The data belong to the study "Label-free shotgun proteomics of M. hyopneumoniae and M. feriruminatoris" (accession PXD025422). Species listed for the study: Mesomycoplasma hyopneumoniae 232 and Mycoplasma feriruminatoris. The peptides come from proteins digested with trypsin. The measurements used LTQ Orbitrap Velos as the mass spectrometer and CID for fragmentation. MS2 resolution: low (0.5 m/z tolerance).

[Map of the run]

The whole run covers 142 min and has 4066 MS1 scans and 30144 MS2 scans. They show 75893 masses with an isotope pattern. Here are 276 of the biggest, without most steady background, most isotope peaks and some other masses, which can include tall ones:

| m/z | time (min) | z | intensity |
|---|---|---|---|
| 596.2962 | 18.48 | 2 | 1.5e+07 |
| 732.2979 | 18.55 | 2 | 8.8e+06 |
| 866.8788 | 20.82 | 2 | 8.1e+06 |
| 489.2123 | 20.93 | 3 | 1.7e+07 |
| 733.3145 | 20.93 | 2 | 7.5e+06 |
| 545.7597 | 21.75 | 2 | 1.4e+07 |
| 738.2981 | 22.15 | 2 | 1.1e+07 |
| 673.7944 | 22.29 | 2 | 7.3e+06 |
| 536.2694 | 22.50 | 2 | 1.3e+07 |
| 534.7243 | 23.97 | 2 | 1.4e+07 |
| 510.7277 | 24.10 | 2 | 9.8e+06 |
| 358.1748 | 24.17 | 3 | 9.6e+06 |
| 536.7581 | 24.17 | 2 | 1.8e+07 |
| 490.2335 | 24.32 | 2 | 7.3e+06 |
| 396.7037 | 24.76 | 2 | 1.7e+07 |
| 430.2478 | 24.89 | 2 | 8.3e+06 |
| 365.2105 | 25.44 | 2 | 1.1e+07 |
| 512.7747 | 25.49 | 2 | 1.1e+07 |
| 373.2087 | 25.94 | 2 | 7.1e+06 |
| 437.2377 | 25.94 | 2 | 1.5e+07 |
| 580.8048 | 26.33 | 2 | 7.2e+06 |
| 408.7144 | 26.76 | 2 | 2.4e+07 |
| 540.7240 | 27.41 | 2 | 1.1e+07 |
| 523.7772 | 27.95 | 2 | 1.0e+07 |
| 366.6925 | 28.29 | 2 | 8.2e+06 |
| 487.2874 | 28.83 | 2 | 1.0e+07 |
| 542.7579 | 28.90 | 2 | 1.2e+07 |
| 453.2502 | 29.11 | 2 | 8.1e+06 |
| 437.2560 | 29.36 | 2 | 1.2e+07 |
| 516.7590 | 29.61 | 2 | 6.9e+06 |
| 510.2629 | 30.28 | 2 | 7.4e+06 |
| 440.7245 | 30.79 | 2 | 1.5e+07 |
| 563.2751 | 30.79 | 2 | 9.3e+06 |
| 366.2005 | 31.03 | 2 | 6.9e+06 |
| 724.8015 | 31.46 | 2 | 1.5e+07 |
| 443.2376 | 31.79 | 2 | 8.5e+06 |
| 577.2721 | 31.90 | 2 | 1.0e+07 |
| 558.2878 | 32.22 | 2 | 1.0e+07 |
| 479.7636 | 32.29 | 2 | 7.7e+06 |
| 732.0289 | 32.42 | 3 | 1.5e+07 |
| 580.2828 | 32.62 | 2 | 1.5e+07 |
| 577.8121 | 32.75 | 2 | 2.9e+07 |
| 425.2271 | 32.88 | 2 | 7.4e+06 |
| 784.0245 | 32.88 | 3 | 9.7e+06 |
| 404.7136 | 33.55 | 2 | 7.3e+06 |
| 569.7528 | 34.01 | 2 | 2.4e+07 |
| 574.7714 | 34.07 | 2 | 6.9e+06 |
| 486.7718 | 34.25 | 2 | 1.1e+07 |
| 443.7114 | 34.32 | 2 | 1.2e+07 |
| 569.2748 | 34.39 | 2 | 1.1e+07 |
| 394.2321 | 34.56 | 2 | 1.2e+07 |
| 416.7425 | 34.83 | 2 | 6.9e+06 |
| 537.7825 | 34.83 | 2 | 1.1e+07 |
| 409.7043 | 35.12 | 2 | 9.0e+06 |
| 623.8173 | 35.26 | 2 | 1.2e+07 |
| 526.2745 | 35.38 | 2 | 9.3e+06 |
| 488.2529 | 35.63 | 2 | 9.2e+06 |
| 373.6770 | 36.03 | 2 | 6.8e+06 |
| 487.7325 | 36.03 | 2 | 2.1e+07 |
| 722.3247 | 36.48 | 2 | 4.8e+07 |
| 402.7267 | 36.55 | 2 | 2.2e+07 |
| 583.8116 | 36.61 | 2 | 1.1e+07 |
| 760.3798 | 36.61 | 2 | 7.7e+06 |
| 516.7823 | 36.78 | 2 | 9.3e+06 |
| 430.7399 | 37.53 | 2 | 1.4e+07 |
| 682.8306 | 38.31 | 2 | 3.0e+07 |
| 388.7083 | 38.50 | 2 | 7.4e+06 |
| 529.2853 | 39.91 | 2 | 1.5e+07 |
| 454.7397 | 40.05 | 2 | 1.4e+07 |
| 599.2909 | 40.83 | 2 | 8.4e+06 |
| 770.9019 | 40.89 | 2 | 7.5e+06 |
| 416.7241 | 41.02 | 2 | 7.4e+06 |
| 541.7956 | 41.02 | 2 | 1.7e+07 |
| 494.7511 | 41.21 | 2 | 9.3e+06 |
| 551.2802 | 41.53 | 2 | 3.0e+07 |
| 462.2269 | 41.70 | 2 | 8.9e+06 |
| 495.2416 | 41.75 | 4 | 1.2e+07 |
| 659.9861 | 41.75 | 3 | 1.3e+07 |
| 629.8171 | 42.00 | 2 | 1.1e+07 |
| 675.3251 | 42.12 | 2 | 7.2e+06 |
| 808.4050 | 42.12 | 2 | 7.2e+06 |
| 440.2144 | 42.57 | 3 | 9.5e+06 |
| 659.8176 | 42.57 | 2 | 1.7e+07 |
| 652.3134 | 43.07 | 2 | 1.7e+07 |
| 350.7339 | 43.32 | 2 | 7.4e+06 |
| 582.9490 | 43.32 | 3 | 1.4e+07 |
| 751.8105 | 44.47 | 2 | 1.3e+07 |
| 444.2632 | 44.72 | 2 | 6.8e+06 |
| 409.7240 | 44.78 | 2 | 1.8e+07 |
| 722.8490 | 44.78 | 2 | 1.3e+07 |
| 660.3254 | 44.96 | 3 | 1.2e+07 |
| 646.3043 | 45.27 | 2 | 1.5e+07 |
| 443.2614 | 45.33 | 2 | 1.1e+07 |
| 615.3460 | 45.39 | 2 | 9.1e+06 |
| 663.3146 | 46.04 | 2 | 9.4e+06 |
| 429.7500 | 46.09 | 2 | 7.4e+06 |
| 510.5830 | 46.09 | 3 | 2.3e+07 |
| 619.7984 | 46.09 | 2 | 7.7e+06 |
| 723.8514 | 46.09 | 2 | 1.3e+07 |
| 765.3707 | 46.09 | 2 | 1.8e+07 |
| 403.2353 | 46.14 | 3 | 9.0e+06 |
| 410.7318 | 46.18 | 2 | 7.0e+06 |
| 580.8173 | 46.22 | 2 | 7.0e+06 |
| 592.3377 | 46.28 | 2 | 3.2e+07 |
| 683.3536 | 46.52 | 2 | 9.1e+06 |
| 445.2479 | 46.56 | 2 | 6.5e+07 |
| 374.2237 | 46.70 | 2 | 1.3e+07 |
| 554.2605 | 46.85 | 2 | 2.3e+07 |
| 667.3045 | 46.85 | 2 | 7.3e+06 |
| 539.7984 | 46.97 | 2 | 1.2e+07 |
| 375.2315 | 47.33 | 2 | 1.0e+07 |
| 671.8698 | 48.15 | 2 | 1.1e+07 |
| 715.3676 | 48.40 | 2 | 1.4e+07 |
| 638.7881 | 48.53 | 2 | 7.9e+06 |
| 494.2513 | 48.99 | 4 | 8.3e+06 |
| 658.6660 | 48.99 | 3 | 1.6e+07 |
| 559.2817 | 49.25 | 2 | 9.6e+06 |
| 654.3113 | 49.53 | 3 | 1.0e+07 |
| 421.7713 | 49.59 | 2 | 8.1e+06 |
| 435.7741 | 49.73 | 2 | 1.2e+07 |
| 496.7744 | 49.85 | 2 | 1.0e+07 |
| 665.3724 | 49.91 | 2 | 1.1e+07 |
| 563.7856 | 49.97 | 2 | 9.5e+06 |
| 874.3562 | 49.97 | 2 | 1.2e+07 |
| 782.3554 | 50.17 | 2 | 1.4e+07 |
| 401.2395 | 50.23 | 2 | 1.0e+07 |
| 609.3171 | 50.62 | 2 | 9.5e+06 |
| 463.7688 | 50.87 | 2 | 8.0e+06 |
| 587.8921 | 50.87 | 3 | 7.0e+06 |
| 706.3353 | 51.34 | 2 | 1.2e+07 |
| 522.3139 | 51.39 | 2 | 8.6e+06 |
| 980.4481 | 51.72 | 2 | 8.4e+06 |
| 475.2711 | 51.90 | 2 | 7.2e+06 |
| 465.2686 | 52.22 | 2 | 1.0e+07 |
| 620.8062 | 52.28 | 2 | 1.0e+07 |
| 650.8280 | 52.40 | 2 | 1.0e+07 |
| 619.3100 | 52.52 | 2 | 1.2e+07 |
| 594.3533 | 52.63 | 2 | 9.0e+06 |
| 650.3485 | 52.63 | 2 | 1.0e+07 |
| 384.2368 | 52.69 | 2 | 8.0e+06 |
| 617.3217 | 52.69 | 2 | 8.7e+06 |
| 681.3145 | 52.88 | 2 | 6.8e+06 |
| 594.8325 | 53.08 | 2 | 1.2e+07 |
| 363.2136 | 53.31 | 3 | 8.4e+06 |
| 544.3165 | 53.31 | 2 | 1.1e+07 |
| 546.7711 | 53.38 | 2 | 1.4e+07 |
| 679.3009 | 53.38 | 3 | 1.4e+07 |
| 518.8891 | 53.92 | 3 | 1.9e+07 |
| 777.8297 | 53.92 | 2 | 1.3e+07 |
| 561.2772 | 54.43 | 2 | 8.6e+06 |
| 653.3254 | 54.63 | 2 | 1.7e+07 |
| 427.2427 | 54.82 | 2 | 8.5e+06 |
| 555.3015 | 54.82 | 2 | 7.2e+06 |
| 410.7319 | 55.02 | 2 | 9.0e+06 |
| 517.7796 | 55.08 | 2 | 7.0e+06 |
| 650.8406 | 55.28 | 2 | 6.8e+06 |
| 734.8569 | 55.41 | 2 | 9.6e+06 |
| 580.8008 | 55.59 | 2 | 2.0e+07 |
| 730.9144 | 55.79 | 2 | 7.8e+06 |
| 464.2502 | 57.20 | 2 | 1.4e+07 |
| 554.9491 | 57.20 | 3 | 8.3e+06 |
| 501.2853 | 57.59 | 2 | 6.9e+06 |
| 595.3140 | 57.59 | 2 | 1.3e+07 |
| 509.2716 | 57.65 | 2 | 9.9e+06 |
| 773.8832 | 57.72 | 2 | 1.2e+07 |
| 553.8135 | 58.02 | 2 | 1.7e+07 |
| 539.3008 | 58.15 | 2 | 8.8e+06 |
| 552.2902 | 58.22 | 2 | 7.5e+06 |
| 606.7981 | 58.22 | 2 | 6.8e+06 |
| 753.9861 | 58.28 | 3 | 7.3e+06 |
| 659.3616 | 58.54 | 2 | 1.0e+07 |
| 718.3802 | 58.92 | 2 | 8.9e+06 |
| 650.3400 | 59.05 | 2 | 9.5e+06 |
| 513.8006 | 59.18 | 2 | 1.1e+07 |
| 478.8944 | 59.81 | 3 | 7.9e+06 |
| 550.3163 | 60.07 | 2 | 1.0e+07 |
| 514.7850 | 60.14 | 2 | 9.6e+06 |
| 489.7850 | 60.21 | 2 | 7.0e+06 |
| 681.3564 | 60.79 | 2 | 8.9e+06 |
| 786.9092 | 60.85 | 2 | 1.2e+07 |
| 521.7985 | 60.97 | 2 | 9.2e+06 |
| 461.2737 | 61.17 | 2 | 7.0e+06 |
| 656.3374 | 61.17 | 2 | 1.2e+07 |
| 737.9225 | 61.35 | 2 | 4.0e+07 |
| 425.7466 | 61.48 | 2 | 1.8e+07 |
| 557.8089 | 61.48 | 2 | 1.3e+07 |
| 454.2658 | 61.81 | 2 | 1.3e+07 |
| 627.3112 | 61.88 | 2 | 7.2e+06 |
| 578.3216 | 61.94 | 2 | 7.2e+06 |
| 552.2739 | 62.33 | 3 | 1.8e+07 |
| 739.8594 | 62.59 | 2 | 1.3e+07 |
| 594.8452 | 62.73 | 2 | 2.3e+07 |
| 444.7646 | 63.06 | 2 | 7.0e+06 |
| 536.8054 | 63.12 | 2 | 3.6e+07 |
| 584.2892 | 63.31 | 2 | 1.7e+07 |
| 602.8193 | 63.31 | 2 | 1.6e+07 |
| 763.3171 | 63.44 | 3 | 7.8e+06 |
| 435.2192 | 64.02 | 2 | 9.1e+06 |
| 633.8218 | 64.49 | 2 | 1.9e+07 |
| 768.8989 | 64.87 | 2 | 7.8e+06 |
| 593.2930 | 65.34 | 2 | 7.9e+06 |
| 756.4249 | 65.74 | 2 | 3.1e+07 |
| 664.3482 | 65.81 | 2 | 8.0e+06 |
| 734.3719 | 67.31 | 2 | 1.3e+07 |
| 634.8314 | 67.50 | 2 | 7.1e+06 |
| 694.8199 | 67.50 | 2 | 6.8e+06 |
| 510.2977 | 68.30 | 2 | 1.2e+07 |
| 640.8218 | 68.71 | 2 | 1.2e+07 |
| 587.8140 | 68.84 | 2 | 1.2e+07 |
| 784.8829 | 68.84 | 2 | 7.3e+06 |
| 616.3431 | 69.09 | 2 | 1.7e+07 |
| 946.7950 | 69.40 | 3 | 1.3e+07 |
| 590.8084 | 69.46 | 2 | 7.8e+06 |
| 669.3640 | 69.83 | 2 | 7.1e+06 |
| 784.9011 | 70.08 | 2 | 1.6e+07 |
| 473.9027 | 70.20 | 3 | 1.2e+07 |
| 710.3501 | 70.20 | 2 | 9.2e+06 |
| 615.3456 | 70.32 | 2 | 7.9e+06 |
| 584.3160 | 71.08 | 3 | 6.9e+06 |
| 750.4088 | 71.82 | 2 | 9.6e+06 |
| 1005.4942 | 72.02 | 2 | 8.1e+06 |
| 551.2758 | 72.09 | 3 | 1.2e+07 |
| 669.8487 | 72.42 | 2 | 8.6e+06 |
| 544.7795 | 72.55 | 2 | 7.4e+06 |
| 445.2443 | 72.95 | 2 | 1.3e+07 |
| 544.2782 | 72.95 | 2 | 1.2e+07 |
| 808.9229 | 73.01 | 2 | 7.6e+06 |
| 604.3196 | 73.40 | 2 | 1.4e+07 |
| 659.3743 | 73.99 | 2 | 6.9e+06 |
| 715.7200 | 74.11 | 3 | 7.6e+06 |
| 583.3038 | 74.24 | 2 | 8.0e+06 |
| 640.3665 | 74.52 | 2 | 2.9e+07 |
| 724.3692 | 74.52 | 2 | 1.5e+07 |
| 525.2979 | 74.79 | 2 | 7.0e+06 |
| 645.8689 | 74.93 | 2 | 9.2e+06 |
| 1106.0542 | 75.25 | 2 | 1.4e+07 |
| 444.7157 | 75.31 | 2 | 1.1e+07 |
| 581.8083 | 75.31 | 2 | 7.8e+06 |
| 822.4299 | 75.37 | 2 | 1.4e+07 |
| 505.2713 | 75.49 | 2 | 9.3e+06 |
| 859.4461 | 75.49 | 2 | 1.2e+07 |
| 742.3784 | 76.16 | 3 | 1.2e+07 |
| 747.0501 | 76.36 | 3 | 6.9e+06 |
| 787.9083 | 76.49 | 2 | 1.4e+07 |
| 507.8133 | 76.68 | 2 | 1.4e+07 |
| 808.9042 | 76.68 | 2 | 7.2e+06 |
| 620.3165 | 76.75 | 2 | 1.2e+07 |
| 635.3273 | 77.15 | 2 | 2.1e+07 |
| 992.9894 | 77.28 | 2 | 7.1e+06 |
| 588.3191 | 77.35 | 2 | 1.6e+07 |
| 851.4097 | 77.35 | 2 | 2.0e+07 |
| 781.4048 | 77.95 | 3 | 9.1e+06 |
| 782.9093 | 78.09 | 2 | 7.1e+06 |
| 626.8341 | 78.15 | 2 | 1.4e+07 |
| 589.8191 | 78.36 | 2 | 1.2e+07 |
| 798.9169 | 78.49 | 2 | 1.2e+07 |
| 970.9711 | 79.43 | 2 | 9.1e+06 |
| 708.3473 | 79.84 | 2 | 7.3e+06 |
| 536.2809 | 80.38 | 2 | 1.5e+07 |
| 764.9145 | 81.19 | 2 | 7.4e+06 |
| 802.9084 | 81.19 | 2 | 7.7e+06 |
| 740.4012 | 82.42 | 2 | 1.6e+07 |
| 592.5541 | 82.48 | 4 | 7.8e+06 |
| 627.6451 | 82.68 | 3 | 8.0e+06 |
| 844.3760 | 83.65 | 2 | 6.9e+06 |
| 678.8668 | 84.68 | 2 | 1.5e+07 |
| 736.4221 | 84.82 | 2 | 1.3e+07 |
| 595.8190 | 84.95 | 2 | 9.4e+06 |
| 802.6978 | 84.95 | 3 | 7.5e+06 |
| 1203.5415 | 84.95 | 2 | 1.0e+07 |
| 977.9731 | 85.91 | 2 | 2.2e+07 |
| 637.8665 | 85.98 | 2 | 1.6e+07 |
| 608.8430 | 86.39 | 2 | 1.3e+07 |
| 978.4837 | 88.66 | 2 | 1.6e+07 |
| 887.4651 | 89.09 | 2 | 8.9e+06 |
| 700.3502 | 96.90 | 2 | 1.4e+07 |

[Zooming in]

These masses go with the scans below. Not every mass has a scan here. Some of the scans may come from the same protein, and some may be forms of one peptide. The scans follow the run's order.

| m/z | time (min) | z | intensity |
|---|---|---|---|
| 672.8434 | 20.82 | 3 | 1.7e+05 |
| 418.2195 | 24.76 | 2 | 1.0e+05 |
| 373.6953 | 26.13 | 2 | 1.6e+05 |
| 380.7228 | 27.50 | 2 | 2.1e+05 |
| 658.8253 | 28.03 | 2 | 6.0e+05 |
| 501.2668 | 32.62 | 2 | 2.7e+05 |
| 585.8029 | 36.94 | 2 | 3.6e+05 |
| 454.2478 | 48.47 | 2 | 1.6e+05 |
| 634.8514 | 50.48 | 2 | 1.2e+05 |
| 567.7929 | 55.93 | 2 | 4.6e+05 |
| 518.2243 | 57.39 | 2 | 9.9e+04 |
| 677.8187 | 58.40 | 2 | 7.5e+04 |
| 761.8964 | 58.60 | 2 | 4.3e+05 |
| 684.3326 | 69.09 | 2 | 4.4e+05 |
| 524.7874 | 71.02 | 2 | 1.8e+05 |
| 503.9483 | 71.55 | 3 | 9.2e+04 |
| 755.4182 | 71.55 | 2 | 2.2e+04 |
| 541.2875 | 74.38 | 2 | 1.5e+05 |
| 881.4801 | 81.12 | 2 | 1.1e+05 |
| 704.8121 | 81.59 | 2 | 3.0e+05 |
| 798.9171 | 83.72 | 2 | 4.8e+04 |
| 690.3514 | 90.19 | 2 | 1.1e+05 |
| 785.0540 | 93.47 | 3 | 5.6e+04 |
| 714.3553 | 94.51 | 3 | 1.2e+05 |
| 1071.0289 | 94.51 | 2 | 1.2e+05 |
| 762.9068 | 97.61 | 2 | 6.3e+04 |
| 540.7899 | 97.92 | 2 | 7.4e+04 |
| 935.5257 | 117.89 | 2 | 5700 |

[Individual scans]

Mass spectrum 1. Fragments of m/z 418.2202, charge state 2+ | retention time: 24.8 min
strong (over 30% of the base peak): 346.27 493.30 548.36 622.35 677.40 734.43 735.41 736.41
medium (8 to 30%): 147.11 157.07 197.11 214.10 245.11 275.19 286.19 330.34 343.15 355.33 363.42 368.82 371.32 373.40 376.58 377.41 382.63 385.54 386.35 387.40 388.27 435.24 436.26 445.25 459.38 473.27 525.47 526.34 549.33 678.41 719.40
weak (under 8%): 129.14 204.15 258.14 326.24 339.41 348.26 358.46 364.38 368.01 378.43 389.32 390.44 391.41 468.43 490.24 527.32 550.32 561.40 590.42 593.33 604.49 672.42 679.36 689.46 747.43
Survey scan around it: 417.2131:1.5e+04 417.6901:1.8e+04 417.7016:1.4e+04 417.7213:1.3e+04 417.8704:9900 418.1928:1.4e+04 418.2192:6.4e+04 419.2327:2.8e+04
Ranking:
1) VNEFAQK (prob. 0.98)
From: Uncharacterized protein (mhp107, Q601U4, Mesomycoplasma hyopneumoniae)
Ion assignments: 129.14 y1-H2O, 147.11 y1, 197.11 b2-NH3, 214.10 b2, 258.14 y2-NH3, 275.19 y2, 326.24 b3-NH3, 343.15 b3, 346.27 y3, 368.82 y6++, 473.27 b4-NH3, 490.24 b4, 493.30 y4, 561.40 b5, 622.35 y5, 672.42 b6-NH3, 689.46 b6, 719.40 y6-NH3, 736.41 y6

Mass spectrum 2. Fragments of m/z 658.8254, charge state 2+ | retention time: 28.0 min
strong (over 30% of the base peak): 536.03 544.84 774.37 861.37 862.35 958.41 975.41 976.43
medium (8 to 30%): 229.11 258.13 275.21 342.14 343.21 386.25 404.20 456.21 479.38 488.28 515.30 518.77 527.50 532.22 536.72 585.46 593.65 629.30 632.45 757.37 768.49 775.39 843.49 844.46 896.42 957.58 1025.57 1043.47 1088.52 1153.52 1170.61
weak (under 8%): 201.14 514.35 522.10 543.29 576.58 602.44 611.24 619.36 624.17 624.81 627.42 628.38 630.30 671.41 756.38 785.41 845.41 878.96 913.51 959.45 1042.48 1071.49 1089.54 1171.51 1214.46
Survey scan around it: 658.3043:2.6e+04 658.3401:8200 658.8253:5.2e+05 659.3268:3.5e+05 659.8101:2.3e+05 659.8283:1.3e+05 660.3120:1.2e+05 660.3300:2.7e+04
Ranking:
1) IDINSQNQEQK (prob. 0.99)
From: Uncharacterized protein (mhp107, Q601U4, Mesomycoplasma hyopneumoniae)
Ion assignments: 201.14 a2, 229.11 b2, 258.13 y2-NH3, 275.21 y2, 342.14 b3, 386.25 y3-H2O, 404.20 y3, 456.21 b4, 479.38 y8-H2O++, 488.28 y8++, 514.35 y4-H2O, 515.30 a5 or y4-NH3, 532.22 y4, 543.29 b5, 544.84 y9++, 602.44 y10++, 628.38 y5-H2O, 629.30 y5-NH3, 630.30 y5-NH3 M+1, 671.41 b6, 756.38 y6-H2O, 757.37 y6-NH3 or a7, 774.37 y6, 775.39 y6 M+1, 785.41 b7, 844.46 y7-NH3, 845.41 y7-NH3 M+1, 861.37 y7, 862.35 y7 M+1, 896.42 b8-NH3, 913.51 b8, 958.41 y8-NH3, 959.45 y8-NH3 M+1, 975.41 y8, 976.43 y8 M+1, 1042.48 b9, 1071.49 y9-NH3, 1088.52 y9, 1089.54 y9 M+1, 1153.52 b10-NH3, 1170.61 b10, 1171.51 b10 M+1

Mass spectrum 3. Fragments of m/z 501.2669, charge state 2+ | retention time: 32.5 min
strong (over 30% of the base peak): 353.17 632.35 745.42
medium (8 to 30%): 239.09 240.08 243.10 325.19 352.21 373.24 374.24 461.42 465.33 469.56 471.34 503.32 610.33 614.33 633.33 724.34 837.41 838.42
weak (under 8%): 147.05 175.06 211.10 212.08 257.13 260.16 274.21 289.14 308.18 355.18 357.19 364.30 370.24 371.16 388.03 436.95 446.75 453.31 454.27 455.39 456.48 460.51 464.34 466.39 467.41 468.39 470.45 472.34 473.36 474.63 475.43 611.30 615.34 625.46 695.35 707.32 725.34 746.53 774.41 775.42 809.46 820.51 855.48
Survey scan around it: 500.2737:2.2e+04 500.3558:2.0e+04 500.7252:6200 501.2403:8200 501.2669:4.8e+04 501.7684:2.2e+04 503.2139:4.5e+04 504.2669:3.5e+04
Ranking:
1) QQIEENLK (prob. 0.98)
From: Uncharacterized protein (mhp107, Q601U4, Mesomycoplasma hyopneumoniae)
Ion assignments: 147.05 y1, 239.09 b2-H2O, 240.08 b2-NH3, 243.10 y2-NH3 or y4-H2O++, 257.13 b2, 260.16 y2, 352.21 b3-H2O, 353.17 b3-NH3, 357.19 y3-NH3, 370.24 b3, 373.24 y6++, 374.24 y3, 503.32 y4, 610.33 b5-H2O, 614.33 y5-H2O, 632.35 y5, 633.33 y5 M+1, 724.34 b6-H2O, 745.42 y6, 746.53 y6 M+1, 837.41 b7-H2O

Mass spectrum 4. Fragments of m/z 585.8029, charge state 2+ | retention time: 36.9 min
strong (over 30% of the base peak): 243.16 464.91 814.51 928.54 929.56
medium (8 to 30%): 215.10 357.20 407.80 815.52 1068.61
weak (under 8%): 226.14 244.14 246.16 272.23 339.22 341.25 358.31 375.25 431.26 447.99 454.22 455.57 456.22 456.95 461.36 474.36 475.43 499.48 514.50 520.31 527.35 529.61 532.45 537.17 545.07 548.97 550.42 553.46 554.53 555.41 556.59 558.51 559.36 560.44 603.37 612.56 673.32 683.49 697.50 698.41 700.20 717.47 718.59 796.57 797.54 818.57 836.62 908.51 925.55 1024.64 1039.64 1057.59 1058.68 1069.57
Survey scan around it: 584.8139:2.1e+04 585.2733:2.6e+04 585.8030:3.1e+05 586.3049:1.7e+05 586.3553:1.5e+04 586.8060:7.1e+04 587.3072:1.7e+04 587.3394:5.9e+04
Ranking:
1) IENPNEVEVK (prob. 0.99)
From: Uncharacterized protein (mhp107, Q601U4, Mesomycoplasma hyopneumoniae)
Ion assignments: 215.10 a2, 243.16 b2, 246.16 y2, 357.20 b3, 375.25 y3, 407.80 y7++, 464.91 y8++, 474.36 y4, 475.43 y4 M+1, 603.37 y5, 697.50 b6, 698.41 b6 M+1, 717.47 y6, 718.59 y6 M+1, 814.51 y7, 815.52 y7 M+1, 908.51 b8-NH3, 925.55 b8, 928.54 y8, 929.56 y8 M+1, 1024.64 b9, 1039.64 y9-H2O, 1057.59 y9, 1058.68 y9 M+1

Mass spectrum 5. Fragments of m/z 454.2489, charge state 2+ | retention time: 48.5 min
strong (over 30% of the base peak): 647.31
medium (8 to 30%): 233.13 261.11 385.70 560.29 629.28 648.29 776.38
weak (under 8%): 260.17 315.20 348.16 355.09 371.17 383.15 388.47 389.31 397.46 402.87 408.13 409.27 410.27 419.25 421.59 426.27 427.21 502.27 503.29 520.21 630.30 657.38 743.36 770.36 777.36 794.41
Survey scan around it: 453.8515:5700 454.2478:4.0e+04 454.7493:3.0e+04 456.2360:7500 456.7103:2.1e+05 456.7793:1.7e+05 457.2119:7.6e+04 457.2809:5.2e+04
Ranking:
1) LFSGDQLK (prob. 0.99)
From: Uncharacterized protein (mhp107, Q601U4, Mesomycoplasma hyopneumoniae)
Ion assignments: 233.13 a2, 261.11 b2, 315.20 y6-H2O++, 348.16 b3, 560.29 y5, 629.28 y6-H2O, 647.31 y6, 648.29 b6, 776.38 y7-H2O, 794.41 y7

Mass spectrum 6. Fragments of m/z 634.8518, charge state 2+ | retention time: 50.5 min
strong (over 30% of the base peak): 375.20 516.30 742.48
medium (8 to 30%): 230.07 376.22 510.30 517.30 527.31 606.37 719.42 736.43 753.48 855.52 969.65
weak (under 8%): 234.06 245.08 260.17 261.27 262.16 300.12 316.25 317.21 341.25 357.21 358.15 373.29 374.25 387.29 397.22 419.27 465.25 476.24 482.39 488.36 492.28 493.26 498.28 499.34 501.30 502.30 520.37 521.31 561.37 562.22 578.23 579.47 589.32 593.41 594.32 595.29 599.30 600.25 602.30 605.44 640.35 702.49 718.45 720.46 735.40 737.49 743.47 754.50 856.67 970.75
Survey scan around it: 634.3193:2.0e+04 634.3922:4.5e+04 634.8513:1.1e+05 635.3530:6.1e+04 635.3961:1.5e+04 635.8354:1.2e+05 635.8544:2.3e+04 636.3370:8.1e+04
Ranking:
1) NGQNLIIPGSQK (prob. 0.99)
From: Uncharacterized protein (mhp107, Q601U4, Mesomycoplasma hyopneumoniae)
Ion assignments: 300.12 b3, 397.22 b4-NH3, 419.27 y4, 498.28 y5-H2O, 510.30 b5-NH3, 516.30 y5, 517.30 y5 M+1, 527.31 b5, 640.35 b6, 735.40 b7-H2O, 736.43 b7-NH3, 737.49 b7-NH3 M+1, 742.48 y7, 743.47 y7 M+1, 753.48 b7, 754.50 b7 M+1, 855.52 y8, 856.67 y8 M+1, 969.65 y9, 970.75 y9 M+1

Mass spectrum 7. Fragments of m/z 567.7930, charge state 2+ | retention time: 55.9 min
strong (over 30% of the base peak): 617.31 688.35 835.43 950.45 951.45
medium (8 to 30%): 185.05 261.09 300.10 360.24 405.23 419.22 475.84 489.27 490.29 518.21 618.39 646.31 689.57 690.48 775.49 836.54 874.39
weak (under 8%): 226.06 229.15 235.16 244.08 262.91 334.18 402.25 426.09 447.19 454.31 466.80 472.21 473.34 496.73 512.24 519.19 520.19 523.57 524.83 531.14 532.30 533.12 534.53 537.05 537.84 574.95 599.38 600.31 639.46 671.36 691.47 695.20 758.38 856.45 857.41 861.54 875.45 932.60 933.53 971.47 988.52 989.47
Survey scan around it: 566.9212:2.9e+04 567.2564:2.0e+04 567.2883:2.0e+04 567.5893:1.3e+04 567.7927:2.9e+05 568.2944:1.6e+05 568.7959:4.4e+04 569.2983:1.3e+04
Ranking:
1) AIDFAQEVNK (prob. 0.99)
From: Uncharacterized protein (mhp107, Q601U4, Mesomycoplasma hyopneumoniae)
Ion assignments: 185.05 b2, 244.08 y2-NH3, 261.09 y2, 300.10 b3, 360.24 y3, 419.22 a4, 447.19 b4, 472.21 y4-NH3, 475.84 y8++, 489.27 y4, 490.29 y4 M+1, 518.21 b5, 519.19 b5 M+1, 532.30 y9++, 599.38 y5-H2O, 600.31 y5-NH3, 617.31 y5, 618.39 y5 M+1, 646.31 b6, 671.36 y6-NH3, 688.35 y6, 758.38 b7-NH3, 775.49 b7, 835.43 y7, 836.54 y7 M+1, 856.45 b8-H2O, 857.41 b8-NH3, 874.39 b8, 875.45 b8 M+1, 950.45 y8, 951.45 y8 M+1, 971.47 b9-NH3, 988.52 b9, 989.47 b9 M+1

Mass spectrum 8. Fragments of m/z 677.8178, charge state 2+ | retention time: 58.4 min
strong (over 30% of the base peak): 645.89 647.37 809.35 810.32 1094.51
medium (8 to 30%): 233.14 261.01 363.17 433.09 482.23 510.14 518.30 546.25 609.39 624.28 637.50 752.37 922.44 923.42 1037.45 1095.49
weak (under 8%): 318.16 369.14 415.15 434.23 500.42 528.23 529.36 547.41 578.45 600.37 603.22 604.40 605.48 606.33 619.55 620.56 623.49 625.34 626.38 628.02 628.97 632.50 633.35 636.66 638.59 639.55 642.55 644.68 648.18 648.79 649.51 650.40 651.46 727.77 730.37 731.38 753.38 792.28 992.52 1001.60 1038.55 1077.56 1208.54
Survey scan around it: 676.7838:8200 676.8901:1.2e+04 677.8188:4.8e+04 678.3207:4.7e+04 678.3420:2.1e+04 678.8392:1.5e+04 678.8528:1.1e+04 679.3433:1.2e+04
Ranking:
1) M[Oxidation]LGDIGQNFSEK (prob. 0.99)
From: Uncharacterized protein (mhp107, Q601U4, Mesomycoplasma hyopneumoniae)
Ion assignments: 233.14 a2, 261.01 b2, 318.16 b3, 363.17 y3, 415.15 b4-H2O, 433.09 b4, 434.23 b4 M+1, 510.14 y4, 518.30 a5, 528.23 b5-H2O, 546.25 b5, 547.41 b5 M+1, 603.22 b6, 604.40 y11++, 624.28 y5, 625.34 y5 M+1, 752.37 y6, 753.38 y6 M+1, 792.28 y7-NH3, 809.35 y7, 810.32 y7 M+1, 922.44 y8, 923.42 y8 M+1, 992.52 b9, 1037.45 y9, 1038.55 y9 M+1, 1094.51 y10, 1095.49 y10 M+1, 1208.54 b11

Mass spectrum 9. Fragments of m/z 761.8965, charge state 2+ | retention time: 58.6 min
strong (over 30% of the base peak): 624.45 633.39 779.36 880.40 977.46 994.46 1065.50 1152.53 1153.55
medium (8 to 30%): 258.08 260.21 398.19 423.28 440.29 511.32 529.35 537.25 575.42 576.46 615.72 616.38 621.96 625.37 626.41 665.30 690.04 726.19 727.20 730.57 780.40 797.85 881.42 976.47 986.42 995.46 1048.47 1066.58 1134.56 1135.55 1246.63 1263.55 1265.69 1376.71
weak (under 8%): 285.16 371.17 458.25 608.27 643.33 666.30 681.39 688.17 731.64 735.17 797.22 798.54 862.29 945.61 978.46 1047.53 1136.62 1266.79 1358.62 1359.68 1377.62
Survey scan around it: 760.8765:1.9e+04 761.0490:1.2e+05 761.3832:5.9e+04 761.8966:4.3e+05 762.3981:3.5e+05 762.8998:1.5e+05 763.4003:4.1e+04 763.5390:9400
Ranking:
1) SGILSANTNQNYIK (prob. 0.99)
From: Uncharacterized protein (mhp107, Q601U4, Mesomycoplasma hyopneumoniae)
Ion assignments: 258.08 b3, 260.21 y2, 371.17 b4, 423.28 y3, 440.29 b5-H2O, 458.25 b5, 511.32 b6-H2O, 529.35 b6, 537.25 y4, 624.45 y11-H2O++, 633.39 y11++, 643.33 b7, 665.30 y5, 666.30 y5 M+1, 690.04 y12++, 779.36 y6, 780.40 y6 M+1, 862.29 y7-H2O, 880.40 y7, 881.42 y7 M+1, 976.47 y8-H2O, 977.46 y8-NH3, 978.46 y8-NH3 M+1, 986.42 b10, 994.46 y8, 995.46 y8 M+1, 1047.53 y9-H2O, 1048.47 y9-NH3, 1065.50 y9, 1066.58 y9 M+1, 1134.56 y10-H2O, 1135.55 y10-NH3, 1136.62 y10-NH3 M+1, 1152.53 y10, 1153.55 y10 M+1, 1263.55 b12, 1265.69 y11, 1266.79 y11 M+1, 1358.62 b13-H2O, 1359.68 b13-NH3, 1376.71 b13, 1377.62 b13 M+1

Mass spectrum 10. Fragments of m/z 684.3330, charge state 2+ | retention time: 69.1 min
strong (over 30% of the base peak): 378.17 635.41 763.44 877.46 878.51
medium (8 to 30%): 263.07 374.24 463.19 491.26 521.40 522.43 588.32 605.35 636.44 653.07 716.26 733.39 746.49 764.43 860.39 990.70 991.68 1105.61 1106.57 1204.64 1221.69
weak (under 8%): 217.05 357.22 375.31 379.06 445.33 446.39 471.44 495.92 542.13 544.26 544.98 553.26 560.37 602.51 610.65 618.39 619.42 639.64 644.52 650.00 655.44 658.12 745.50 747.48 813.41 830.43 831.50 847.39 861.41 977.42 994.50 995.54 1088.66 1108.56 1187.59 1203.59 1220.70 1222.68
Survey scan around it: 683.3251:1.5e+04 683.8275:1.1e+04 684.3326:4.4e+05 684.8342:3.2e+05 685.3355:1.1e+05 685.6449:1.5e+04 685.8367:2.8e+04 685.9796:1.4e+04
Ranking:
1) FDDLNQNFNLK (prob. 0.99)
From: Uncharacterized protein (mhp107, Q601U4, Mesomycoplasma hyopneumoniae)
Ion assignments: 263.07 b2, 357.22 y3-NH3, 374.24 y3, 375.31 y3 M+1, 378.17 b3, 379.06 b3 M+1, 463.19 a4, 491.26 b4, 495.92 y8++, 521.40 y4, 522.43 y4 M+1, 588.32 b5-NH3, 605.35 b5, 618.39 y5-NH3, 635.41 y5, 636.44 y5 M+1, 716.26 b6-NH3, 733.39 b6, 746.49 y6-NH3, 747.48 y6-NH3 M+1, 763.44 y6, 764.43 y6 M+1, 830.43 b7-NH3, 831.50 b7-NH3 M+1, 847.39 b7, 860.39 y7-NH3, 861.41 y7-NH3 M+1, 877.46 y7, 878.51 y7 M+1, 977.42 b8-NH3, 990.70 y8, 991.68 y8 M+1, 994.50 b8, 995.54 b8 M+1, 1088.66 y9-NH3, 1105.61 y9, 1106.57 y9 M+1, 1108.56 b9, 1204.64 b10-NH3, 1220.70 y10, 1221.69 b10, 1222.68 b10 M+1

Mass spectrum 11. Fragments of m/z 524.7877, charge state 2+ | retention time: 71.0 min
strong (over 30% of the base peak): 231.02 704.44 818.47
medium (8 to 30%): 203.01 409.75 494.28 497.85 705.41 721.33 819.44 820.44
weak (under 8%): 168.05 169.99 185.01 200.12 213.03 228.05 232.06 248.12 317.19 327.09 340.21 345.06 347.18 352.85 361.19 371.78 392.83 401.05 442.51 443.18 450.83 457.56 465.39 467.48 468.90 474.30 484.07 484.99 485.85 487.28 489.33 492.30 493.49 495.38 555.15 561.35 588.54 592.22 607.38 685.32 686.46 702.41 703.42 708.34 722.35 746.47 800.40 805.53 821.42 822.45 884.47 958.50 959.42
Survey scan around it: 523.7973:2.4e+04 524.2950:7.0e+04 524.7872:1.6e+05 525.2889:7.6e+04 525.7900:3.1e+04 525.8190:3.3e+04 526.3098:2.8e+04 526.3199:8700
Ranking:
1) TENPIFSLK (prob. 0.99)
From: Uncharacterized protein (mhp107, Q601U4, Mesomycoplasma hyopneumoniae)
Ion assignments: 203.01 a2, 213.03 b2-H2O, 231.02 b2, 317.19 a3, 327.09 b3-H2O, 345.06 b3, 347.18 y3, 409.75 y7++, 474.30 y8++, 494.28 y4, 495.38 y4 M+1, 607.38 y5, 685.32 b6-NH3, 686.46 y6-H2O, 702.41 b6, 704.44 y6, 705.41 y6 M+1, 818.47 y7, 819.44 y7 M+1, 884.47 b8-H2O

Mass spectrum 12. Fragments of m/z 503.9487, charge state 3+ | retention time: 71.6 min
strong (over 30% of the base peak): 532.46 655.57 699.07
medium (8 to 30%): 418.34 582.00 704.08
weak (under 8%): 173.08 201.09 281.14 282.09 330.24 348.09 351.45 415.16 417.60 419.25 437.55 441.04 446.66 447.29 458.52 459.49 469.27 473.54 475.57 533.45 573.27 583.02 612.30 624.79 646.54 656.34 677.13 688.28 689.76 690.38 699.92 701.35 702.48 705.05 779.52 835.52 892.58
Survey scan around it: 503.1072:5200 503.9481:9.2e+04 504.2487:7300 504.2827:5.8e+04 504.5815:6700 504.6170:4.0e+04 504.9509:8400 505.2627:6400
Ranking:
1) ISFVSFKPEQISK (prob. 0.99)
From: Uncharacterized protein (mhp107, Q601U4, Mesomycoplasma hyopneumoniae)
Ion assignments: 201.09 b2, 437.55 y11+++, 447.29 b4, 532.46 y9++, 582.00 y10++, 655.57 y11++, 699.07 y12++, 701.35 y6, 702.48 y6 M+1

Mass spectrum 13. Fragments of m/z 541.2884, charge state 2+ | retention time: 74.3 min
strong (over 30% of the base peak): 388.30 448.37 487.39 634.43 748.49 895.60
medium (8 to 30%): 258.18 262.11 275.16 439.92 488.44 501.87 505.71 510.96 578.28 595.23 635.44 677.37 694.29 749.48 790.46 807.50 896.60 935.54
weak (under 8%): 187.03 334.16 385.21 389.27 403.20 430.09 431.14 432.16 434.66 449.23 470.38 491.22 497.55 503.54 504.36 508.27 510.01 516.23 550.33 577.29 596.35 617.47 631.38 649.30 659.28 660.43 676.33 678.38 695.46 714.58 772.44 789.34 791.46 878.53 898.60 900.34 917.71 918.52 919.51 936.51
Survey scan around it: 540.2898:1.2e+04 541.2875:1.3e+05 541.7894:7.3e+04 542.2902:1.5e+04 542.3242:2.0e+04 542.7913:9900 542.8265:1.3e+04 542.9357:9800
Ranking:
1) ADFNFVLQK (prob. 0.99)
From: Uncharacterized protein (mhp107, Q601U4, Mesomycoplasma hyopneumoniae)
Ion assignments: 187.03 b2, 258.18 y2-NH3, 275.16 y2, 334.16 b3, 388.30 y3, 389.27 y3 M+1, 448.37 y7++ or b4, 470.38 y4-NH3, 487.39 y4, 488.44 y4 M+1, 505.71 y8++, 577.29 b5-H2O, 578.28 b5-NH3, 595.23 b5, 596.35 b5 M+1, 617.47 y5-NH3, 634.43 y5, 635.44 y5 M+1, 676.33 b6-H2O, 677.37 b6-NH3, 678.38 b6-NH3 M+1, 694.29 b6, 695.46 b6 M+1, 748.49 y6, 749.48 y6 M+1, 790.46 b7-NH3, 791.46 b7-NH3 M+1, 807.50 b7, 878.53 y7-NH3, 895.60 y7, 896.60 y7 M+1, 918.52 b8-NH3, 919.51 b8-NH3 M+1, 935.54 b8, 936.51 b8 M+1

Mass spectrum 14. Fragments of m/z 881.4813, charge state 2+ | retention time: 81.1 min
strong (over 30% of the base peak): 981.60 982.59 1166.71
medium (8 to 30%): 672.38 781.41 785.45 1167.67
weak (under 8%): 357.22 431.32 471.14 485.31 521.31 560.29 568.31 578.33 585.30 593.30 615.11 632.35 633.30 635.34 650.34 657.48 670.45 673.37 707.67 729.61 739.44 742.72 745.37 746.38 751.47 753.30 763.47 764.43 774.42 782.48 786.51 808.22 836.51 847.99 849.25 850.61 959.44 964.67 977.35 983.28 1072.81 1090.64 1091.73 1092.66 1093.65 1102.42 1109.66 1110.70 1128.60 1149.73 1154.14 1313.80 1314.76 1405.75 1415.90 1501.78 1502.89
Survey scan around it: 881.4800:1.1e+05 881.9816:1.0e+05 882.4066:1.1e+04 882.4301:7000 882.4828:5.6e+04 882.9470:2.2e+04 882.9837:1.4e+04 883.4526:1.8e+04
Ranking:
1) FISTFGQPVISNNPLK (prob. 0.99)
From: Uncharacterized protein (mhp107, Q601U4, Mesomycoplasma hyopneumoniae)
Ion assignments: 357.22 y3, 431.32 b4-H2O, 578.33 b5-H2O, 585.30 y5, 635.34 b6-H2O, 672.38 y6, 673.37 y6 M+1, 751.47 y14++, 763.47 b7-H2O, 781.41 b7, 782.48 b7 M+1, 785.45 y7, 786.51 y7 M+1, 981.60 y9, 982.59 y9 M+1, 1090.64 b10, 1109.66 y10, 1110.70 y10 M+1, 1166.71 y11, 1167.67 y11 M+1, 1313.80 y12, 1314.76 y12 M+1, 1405.75 b13, 1501.78 y14

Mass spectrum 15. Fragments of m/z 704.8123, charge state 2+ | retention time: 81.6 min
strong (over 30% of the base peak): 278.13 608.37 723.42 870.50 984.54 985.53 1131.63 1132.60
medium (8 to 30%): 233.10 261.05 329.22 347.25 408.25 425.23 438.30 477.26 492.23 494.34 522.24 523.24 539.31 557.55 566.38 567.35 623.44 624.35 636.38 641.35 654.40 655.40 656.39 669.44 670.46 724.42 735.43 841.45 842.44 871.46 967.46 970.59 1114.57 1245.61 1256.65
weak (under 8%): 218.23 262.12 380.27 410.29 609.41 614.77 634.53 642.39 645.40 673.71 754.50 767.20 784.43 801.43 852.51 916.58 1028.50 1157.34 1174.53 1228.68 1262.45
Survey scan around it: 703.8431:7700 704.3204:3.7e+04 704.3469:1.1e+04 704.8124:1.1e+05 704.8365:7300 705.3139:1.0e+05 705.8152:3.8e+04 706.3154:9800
Ranking:
1) YNFNFDNFEAK (prob. 0.99)
From: Uncharacterized protein (mhp107, Q601U4, Mesomycoplasma hyopneumoniae)
Ion assignments: 218.23 y2, 278.13 b2, 329.22 y3-H2O, 347.25 y3, 408.25 b3-NH3, 425.23 b3, 477.26 y4-NH3, 494.34 y4, 522.24 b4-NH3, 539.31 b4, 566.38 y9++, 608.37 y5, 609.41 y5 M+1, 623.44 y10++, 669.44 b5-NH3, 723.42 y6, 724.42 y6 M+1, 784.43 b6-NH3, 801.43 b6, 852.51 y7-H2O, 870.50 y7, 871.46 y7 M+1, 967.46 y8-NH3, 984.54 y8, 985.53 y8 M+1, 1114.57 y9-NH3, 1131.63 y9, 1132.60 y9 M+1, 1174.53 b9-NH3, 1228.68 y10-NH3, 1245.61 y10, 1262.45 b10

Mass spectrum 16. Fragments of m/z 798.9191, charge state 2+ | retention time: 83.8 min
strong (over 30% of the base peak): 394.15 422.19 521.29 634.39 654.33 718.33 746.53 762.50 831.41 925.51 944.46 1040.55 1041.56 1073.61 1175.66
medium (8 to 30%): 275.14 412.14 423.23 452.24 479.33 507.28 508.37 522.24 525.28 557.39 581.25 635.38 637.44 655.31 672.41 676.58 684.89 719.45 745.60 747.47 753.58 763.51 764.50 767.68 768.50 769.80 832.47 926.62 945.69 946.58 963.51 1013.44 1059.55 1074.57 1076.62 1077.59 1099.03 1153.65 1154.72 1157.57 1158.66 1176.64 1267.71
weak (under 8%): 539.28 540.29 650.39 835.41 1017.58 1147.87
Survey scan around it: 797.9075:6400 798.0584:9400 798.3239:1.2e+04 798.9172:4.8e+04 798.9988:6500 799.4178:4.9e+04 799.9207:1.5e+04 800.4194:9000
Ranking:
1) LDTNLDYQIVFQK (prob. 0.99)
From: Uncharacterized protein (mhp107, Q601U4, Mesomycoplasma hyopneumoniae)
Ion assignments: 275.14 y2, 422.19 y3, 423.23 y3 M+1, 521.29 y4, 522.24 y4 M+1, 539.28 b5-H2O, 540.29 b5-NH3, 557.39 b5, 634.39 y5, 635.38 y5 M+1, 654.33 b6-H2O, 672.41 b6, 684.89 y11++, 762.50 y6, 763.51 y6 M+1, 835.41 b7, 925.51 y7, 926.62 y7 M+1, 963.51 b8, 1040.55 y8, 1041.56 y8 M+1, 1059.55 b9-NH3, 1076.62 b9, 1077.59 b9 M+1, 1153.65 y9, 1154.72 y9 M+1, 1157.57 b10-H2O, 1158.66 b10-NH3, 1175.66 b10, 1176.64 b10 M+1, 1267.71 y10

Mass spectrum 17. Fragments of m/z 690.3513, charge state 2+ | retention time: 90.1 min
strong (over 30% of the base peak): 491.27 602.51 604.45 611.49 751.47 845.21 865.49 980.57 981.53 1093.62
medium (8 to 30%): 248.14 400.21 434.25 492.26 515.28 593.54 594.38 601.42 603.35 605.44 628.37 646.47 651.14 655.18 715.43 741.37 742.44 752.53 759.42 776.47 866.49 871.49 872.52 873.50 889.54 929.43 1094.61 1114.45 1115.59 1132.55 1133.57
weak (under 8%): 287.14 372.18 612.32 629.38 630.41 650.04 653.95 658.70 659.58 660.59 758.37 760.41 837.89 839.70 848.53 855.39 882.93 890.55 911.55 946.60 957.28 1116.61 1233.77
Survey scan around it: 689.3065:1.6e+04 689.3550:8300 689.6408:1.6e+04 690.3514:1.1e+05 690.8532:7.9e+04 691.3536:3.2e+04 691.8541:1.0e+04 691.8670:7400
Ranking:
1) ASQLDNFLGWTK (prob. 0.99)
From: Uncharacterized protein (mhp107, Q601U4, Mesomycoplasma hyopneumoniae)
Ion assignments: 248.14 y2, 287.14 b3, 372.18 a4, 400.21 b4, 434.25 y3, 491.27 y4, 492.26 y4 M+1, 515.28 b5, 602.51 y10-H2O++, 604.45 y5, 605.44 y5 M+1, 611.49 y10++, 655.18 y11++, 751.47 y6, 752.53 y6 M+1, 758.37 b7-H2O, 759.42 b7-NH3, 760.41 b7-NH3 M+1, 776.47 b7, 848.53 y7-NH3, 865.49 y7, 866.49 y7 M+1, 871.49 b8-H2O, 872.52 b8-NH3, 873.50 b8-NH3 M+1, 889.54 b8, 890.55 b8 M+1, 929.43 b9-NH3, 946.60 b9, 980.57 y8, 981.53 y8 M+1, 1093.62 y9, 1094.61 y9 M+1, 1132.55 b10, 1133.57 b10 M+1, 1233.77 b11

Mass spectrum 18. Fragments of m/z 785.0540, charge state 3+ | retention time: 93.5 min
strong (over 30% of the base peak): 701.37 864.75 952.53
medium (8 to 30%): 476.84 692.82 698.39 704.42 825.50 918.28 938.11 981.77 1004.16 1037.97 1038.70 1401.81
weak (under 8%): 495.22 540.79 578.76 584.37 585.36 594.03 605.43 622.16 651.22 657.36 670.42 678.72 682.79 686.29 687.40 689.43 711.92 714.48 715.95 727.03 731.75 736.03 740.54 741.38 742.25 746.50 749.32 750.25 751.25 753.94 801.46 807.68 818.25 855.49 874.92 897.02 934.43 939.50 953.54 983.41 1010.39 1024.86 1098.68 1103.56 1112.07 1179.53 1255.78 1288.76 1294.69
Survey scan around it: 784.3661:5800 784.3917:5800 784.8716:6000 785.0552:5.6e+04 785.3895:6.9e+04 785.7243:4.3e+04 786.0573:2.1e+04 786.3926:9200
Ranking:
1) TNNQFVNLQDNIPTMYLEAK (prob. 0.99)
From: Uncharacterized protein (mhp107, Q601U4, Mesomycoplasma hyopneumoniae)
Ion assignments: 476.84 y8++, 687.40 b6-NH3, 692.82 b12-H2O++ or b12-NH3++, 701.37 b12++, 704.42 b6, 711.92 y12++, 801.46 b7-NH3, 825.50 y14++, 855.49 y7, 952.53 y8, 953.54 y8 M+1, 1288.76 b11, 1294.69 y11, 1401.81 b12

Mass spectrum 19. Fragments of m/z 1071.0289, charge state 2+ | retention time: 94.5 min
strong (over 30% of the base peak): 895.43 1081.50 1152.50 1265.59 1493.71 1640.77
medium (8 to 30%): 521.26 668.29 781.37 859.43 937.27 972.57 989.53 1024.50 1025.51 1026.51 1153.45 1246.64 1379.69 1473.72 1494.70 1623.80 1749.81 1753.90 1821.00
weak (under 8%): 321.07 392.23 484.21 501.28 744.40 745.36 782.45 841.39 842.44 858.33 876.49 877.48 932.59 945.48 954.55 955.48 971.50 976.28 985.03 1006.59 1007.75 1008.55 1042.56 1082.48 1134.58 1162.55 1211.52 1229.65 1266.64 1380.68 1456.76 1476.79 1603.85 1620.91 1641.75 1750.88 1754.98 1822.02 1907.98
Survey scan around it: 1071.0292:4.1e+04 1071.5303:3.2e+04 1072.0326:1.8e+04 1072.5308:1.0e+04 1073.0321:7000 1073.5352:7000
Ranking:
1) TASQIFNNLAGENIFEASSK (prob. 0.99)
From: Uncharacterized protein (mhp107, Q601U4, Mesomycoplasma hyopneumoniae)
Ion assignments: 321.07 y3, 392.23 y4, 484.21 b5-NH3, 501.28 b5, 521.26 y5, 668.29 y6, 744.40 b7-H2O, 745.36 b7-NH3, 781.37 y7, 782.45 y7 M+1, 858.33 b8-H2O, 859.43 b8-NH3, 876.49 b8, 895.43 y8, 932.59 y17-H2O++, 971.50 b9-H2O, 972.57 b9-NH3, 985.03 y18++, 989.53 b9, 1006.59 y9-H2O, 1024.50 y9, 1042.56 b10-H2O, 1081.50 y10, 1082.48 y10 M+1, 1134.58 y11-H2O, 1152.50 y11, 1153.45 y11 M+1, 1229.65 b12-NH3, 1246.64 b12, 1265.59 y12, 1266.64 y12 M+1, 1379.69 y13, 1380.68 y13 M+1, 1456.76 b14-NH3, 1473.72 b14, 1476.79 y14-NH3, 1493.71 y14, 1494.70 y14 M+1, 1603.85 b15-NH3, 1620.91 b15, 1623.80 y15-NH3, 1640.77 y15, 1641.75 y15 M+1, 1749.81 b16, 1750.88 b16 M+1, 1753.90 y16, 1754.98 y16 M+1, 1821.00 b17, 1822.02 b17 M+1, 1907.98 b18

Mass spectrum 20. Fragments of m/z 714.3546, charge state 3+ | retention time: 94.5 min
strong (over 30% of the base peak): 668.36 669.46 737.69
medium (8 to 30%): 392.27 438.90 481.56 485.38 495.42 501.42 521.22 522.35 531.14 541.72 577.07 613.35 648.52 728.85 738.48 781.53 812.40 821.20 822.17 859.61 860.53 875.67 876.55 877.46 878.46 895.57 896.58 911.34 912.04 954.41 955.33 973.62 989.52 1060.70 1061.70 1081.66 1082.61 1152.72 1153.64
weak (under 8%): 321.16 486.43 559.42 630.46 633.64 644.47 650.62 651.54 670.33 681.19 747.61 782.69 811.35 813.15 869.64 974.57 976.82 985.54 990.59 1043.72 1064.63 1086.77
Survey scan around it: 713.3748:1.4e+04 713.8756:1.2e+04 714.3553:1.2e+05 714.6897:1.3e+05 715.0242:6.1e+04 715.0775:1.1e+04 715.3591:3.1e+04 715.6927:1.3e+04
The same neutral mass as scan 19, at another charge and at about the same time. The peaks in common include scan 19's y3, y4, y5, y6, y7, y8, y10 and y11.
Ranking:
1) TASQIFNNLAGENIFEASSK (prob. 0.99)
From: Uncharacterized protein (mhp107, Q601U4, Mesomycoplasma hyopneumoniae)
Ion assignments: 321.16 y3, 392.27 y4, 501.42 b5, 521.22 y5, 522.35 y5 M+1, 531.14 b10++, 541.72 y10++, 559.42 b11++, 577.07 y11++, 630.46 b6-H2O, 633.64 y12++, 648.52 b6, 668.36 y6, 669.46 y6 M+1, 681.19 b13++, 737.69 b14++, 747.61 y14++, 781.53 y7, 782.69 y7 M+1, 821.20 y15++, 875.67 b16++, 876.55 b8, 895.57 y8, 896.58 y8 M+1, 911.34 b17++, 1043.72 b10-NH3, 1060.70 b10, 1061.70 b10 M+1, 1064.63 y10-NH3, 1081.66 y10, 1082.61 y10 M+1, 1152.72 y11, 1153.64 y11 M+1

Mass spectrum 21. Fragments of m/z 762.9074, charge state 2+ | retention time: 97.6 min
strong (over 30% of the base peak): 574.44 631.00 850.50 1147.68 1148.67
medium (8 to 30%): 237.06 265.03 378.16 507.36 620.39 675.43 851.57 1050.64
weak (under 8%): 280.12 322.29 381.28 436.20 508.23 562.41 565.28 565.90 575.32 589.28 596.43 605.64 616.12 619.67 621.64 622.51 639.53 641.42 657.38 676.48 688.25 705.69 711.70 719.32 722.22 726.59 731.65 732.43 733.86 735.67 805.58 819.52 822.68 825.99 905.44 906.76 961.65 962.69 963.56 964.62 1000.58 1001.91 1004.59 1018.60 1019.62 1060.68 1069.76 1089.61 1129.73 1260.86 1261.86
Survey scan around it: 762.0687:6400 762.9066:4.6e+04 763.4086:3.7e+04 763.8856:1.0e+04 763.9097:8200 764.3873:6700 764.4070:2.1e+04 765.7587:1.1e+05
Ranking:
1) TYLPSLTEIANFR (prob. 0.99)
From: Uncharacterized protein (mhp107, Q601U4, Mesomycoplasma hyopneumoniae)
Ion assignments: 237.06 a2, 265.03 b2, 322.29 y2, 378.16 b3, 436.20 y3, 507.36 y4, 508.23 y4 M+1, 562.41 b5, 574.44 y10++, 620.39 y5, 631.00 y11++, 657.38 b6-H2O, 675.43 b6, 676.48 b6 M+1, 850.50 y7, 851.57 y7 M+1, 905.44 b8, 963.56 y8, 964.62 y8 M+1, 1000.58 b9-H2O, 1018.60 b9, 1019.62 b9 M+1, 1050.64 y9, 1089.61 b10, 1129.73 y10-H2O, 1147.68 y10, 1148.67 y10 M+1, 1260.86 y11, 1261.86 y11 M+1

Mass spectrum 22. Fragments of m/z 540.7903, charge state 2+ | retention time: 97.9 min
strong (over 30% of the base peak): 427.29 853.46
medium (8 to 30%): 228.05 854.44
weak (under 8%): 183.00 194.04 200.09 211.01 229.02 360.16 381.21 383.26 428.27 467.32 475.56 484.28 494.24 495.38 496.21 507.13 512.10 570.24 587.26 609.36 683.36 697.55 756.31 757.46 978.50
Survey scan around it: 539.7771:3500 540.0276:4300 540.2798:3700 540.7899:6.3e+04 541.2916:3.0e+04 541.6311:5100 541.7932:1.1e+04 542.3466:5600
Ranking:
1) LNPFDIFSK (prob. 0.99)
From: Uncharacterized protein (mhp107, Q601U4, Mesomycoplasma hyopneumoniae)
Ion assignments: 200.09 a2, 211.01 b2-NH3, 228.05 b2, 381.21 y3, 427.29 y7++, 484.28 y8++, 494.24 y4, 495.38 y4 M+1, 570.24 b5-NH3, 587.26 b5, 609.36 y5, 683.36 b6-NH3, 756.31 y6, 757.46 y6 M+1, 853.46 y7, 854.44 y7 M+1

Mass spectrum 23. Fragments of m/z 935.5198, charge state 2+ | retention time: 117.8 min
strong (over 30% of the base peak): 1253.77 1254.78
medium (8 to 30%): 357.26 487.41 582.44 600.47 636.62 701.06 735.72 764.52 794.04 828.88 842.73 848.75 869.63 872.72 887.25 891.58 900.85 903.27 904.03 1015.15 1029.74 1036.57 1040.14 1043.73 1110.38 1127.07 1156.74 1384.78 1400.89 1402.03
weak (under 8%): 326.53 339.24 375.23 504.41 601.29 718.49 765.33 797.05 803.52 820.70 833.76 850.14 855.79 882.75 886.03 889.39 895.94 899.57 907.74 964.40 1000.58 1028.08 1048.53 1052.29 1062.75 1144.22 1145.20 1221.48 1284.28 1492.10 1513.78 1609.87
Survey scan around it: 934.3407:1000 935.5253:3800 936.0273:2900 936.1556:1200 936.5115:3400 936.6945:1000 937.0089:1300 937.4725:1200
Ranking:
1) INEIFPELSNLILQAR (prob. 0.90)
From: Uncharacterized protein (mhp107, Q601U4, Mesomycoplasma hyopneumoniae)
Ion assignments: 339.24 b3-H2O, 357.26 b3, 487.41 y4, 582.44 y5-H2O, 600.47 y5, 701.06 y12++, 1043.73 b9, 1156.74 y10, 1253.77 y11, 1254.78 y11 M+1, 1400.89 y12, 1402.03 y12 M+1

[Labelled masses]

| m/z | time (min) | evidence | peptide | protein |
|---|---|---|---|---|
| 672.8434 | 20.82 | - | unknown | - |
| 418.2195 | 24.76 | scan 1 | VNEFAQK | mhp107 |
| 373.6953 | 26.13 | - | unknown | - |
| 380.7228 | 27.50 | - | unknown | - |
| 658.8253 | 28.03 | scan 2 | IDINSQNQEQK | mhp107 |
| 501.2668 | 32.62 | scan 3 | QQIEENLK | mhp107 |
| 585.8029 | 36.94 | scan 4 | IENPNEVEVK | mhp107 |
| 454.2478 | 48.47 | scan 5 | LFSGDQLK | mhp107 |
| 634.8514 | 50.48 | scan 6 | NGQNLIIPGSQK | mhp107 |
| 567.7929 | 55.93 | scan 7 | AIDFAQEVNK | mhp107 |
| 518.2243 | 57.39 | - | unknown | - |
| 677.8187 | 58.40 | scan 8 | M[Oxidation]LGDIGQNFSEK | mhp107 |
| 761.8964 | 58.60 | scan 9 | SGILSANTNQNYIK | mhp107 |
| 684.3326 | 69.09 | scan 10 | FDDLNQNFNLK | mhp107 |
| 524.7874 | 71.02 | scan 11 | TENPIFSLK | mhp107 |
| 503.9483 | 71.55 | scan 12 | ISFVSFKPEQISK | mhp107 |
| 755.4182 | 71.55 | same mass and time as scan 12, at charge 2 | ISFVSFKPEQISK | mhp107 |
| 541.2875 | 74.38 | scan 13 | ADFNFVLQK | mhp107 |
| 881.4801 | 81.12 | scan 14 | FISTFGQPVISNNPLK | mhp107 |
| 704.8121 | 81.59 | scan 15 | YNFNFDNFEAK | mhp107 |
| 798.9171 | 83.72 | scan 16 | LDTNLDYQIVFQK | mhp107 |
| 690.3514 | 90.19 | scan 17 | ASQLDNFLGWTK | mhp107 |
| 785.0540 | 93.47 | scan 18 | TNNQFVNLQDNIPTMYLEAK | mhp107 |
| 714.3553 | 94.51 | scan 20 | TASQIFNNLAGENIFEASSK | mhp107 |
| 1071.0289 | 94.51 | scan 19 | TASQIFNNLAGENIFEASSK | mhp107 |
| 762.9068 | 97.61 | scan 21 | TYLPSLTEIANFR | mhp107 |
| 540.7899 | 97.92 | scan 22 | LNPFDIFSK | mhp107 |
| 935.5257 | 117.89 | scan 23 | INEIFPELSNLILQAR | mhp107 |

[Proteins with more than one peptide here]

- Scans 1, 2, 3, 4, 5, 6, 7, 8, 9, 10, 11, 12, 13, 14, 15, 16, 17, 18, 19, 20, 21, 22 and 23: 22 peptides of Uncharacterized protein (mhp107, Q601U4, Mesomycoplasma hyopneumoniae). These scans cover residues 50-69, 80-87, 129-139, 172-180, 214-249, 259-267, 273-292, 300-311, 357-365, 368-381, 469-480, 500-515, 541-551, 559-571, 577-587, 639-658, 728-735 and 754-778 of its 1032 residues.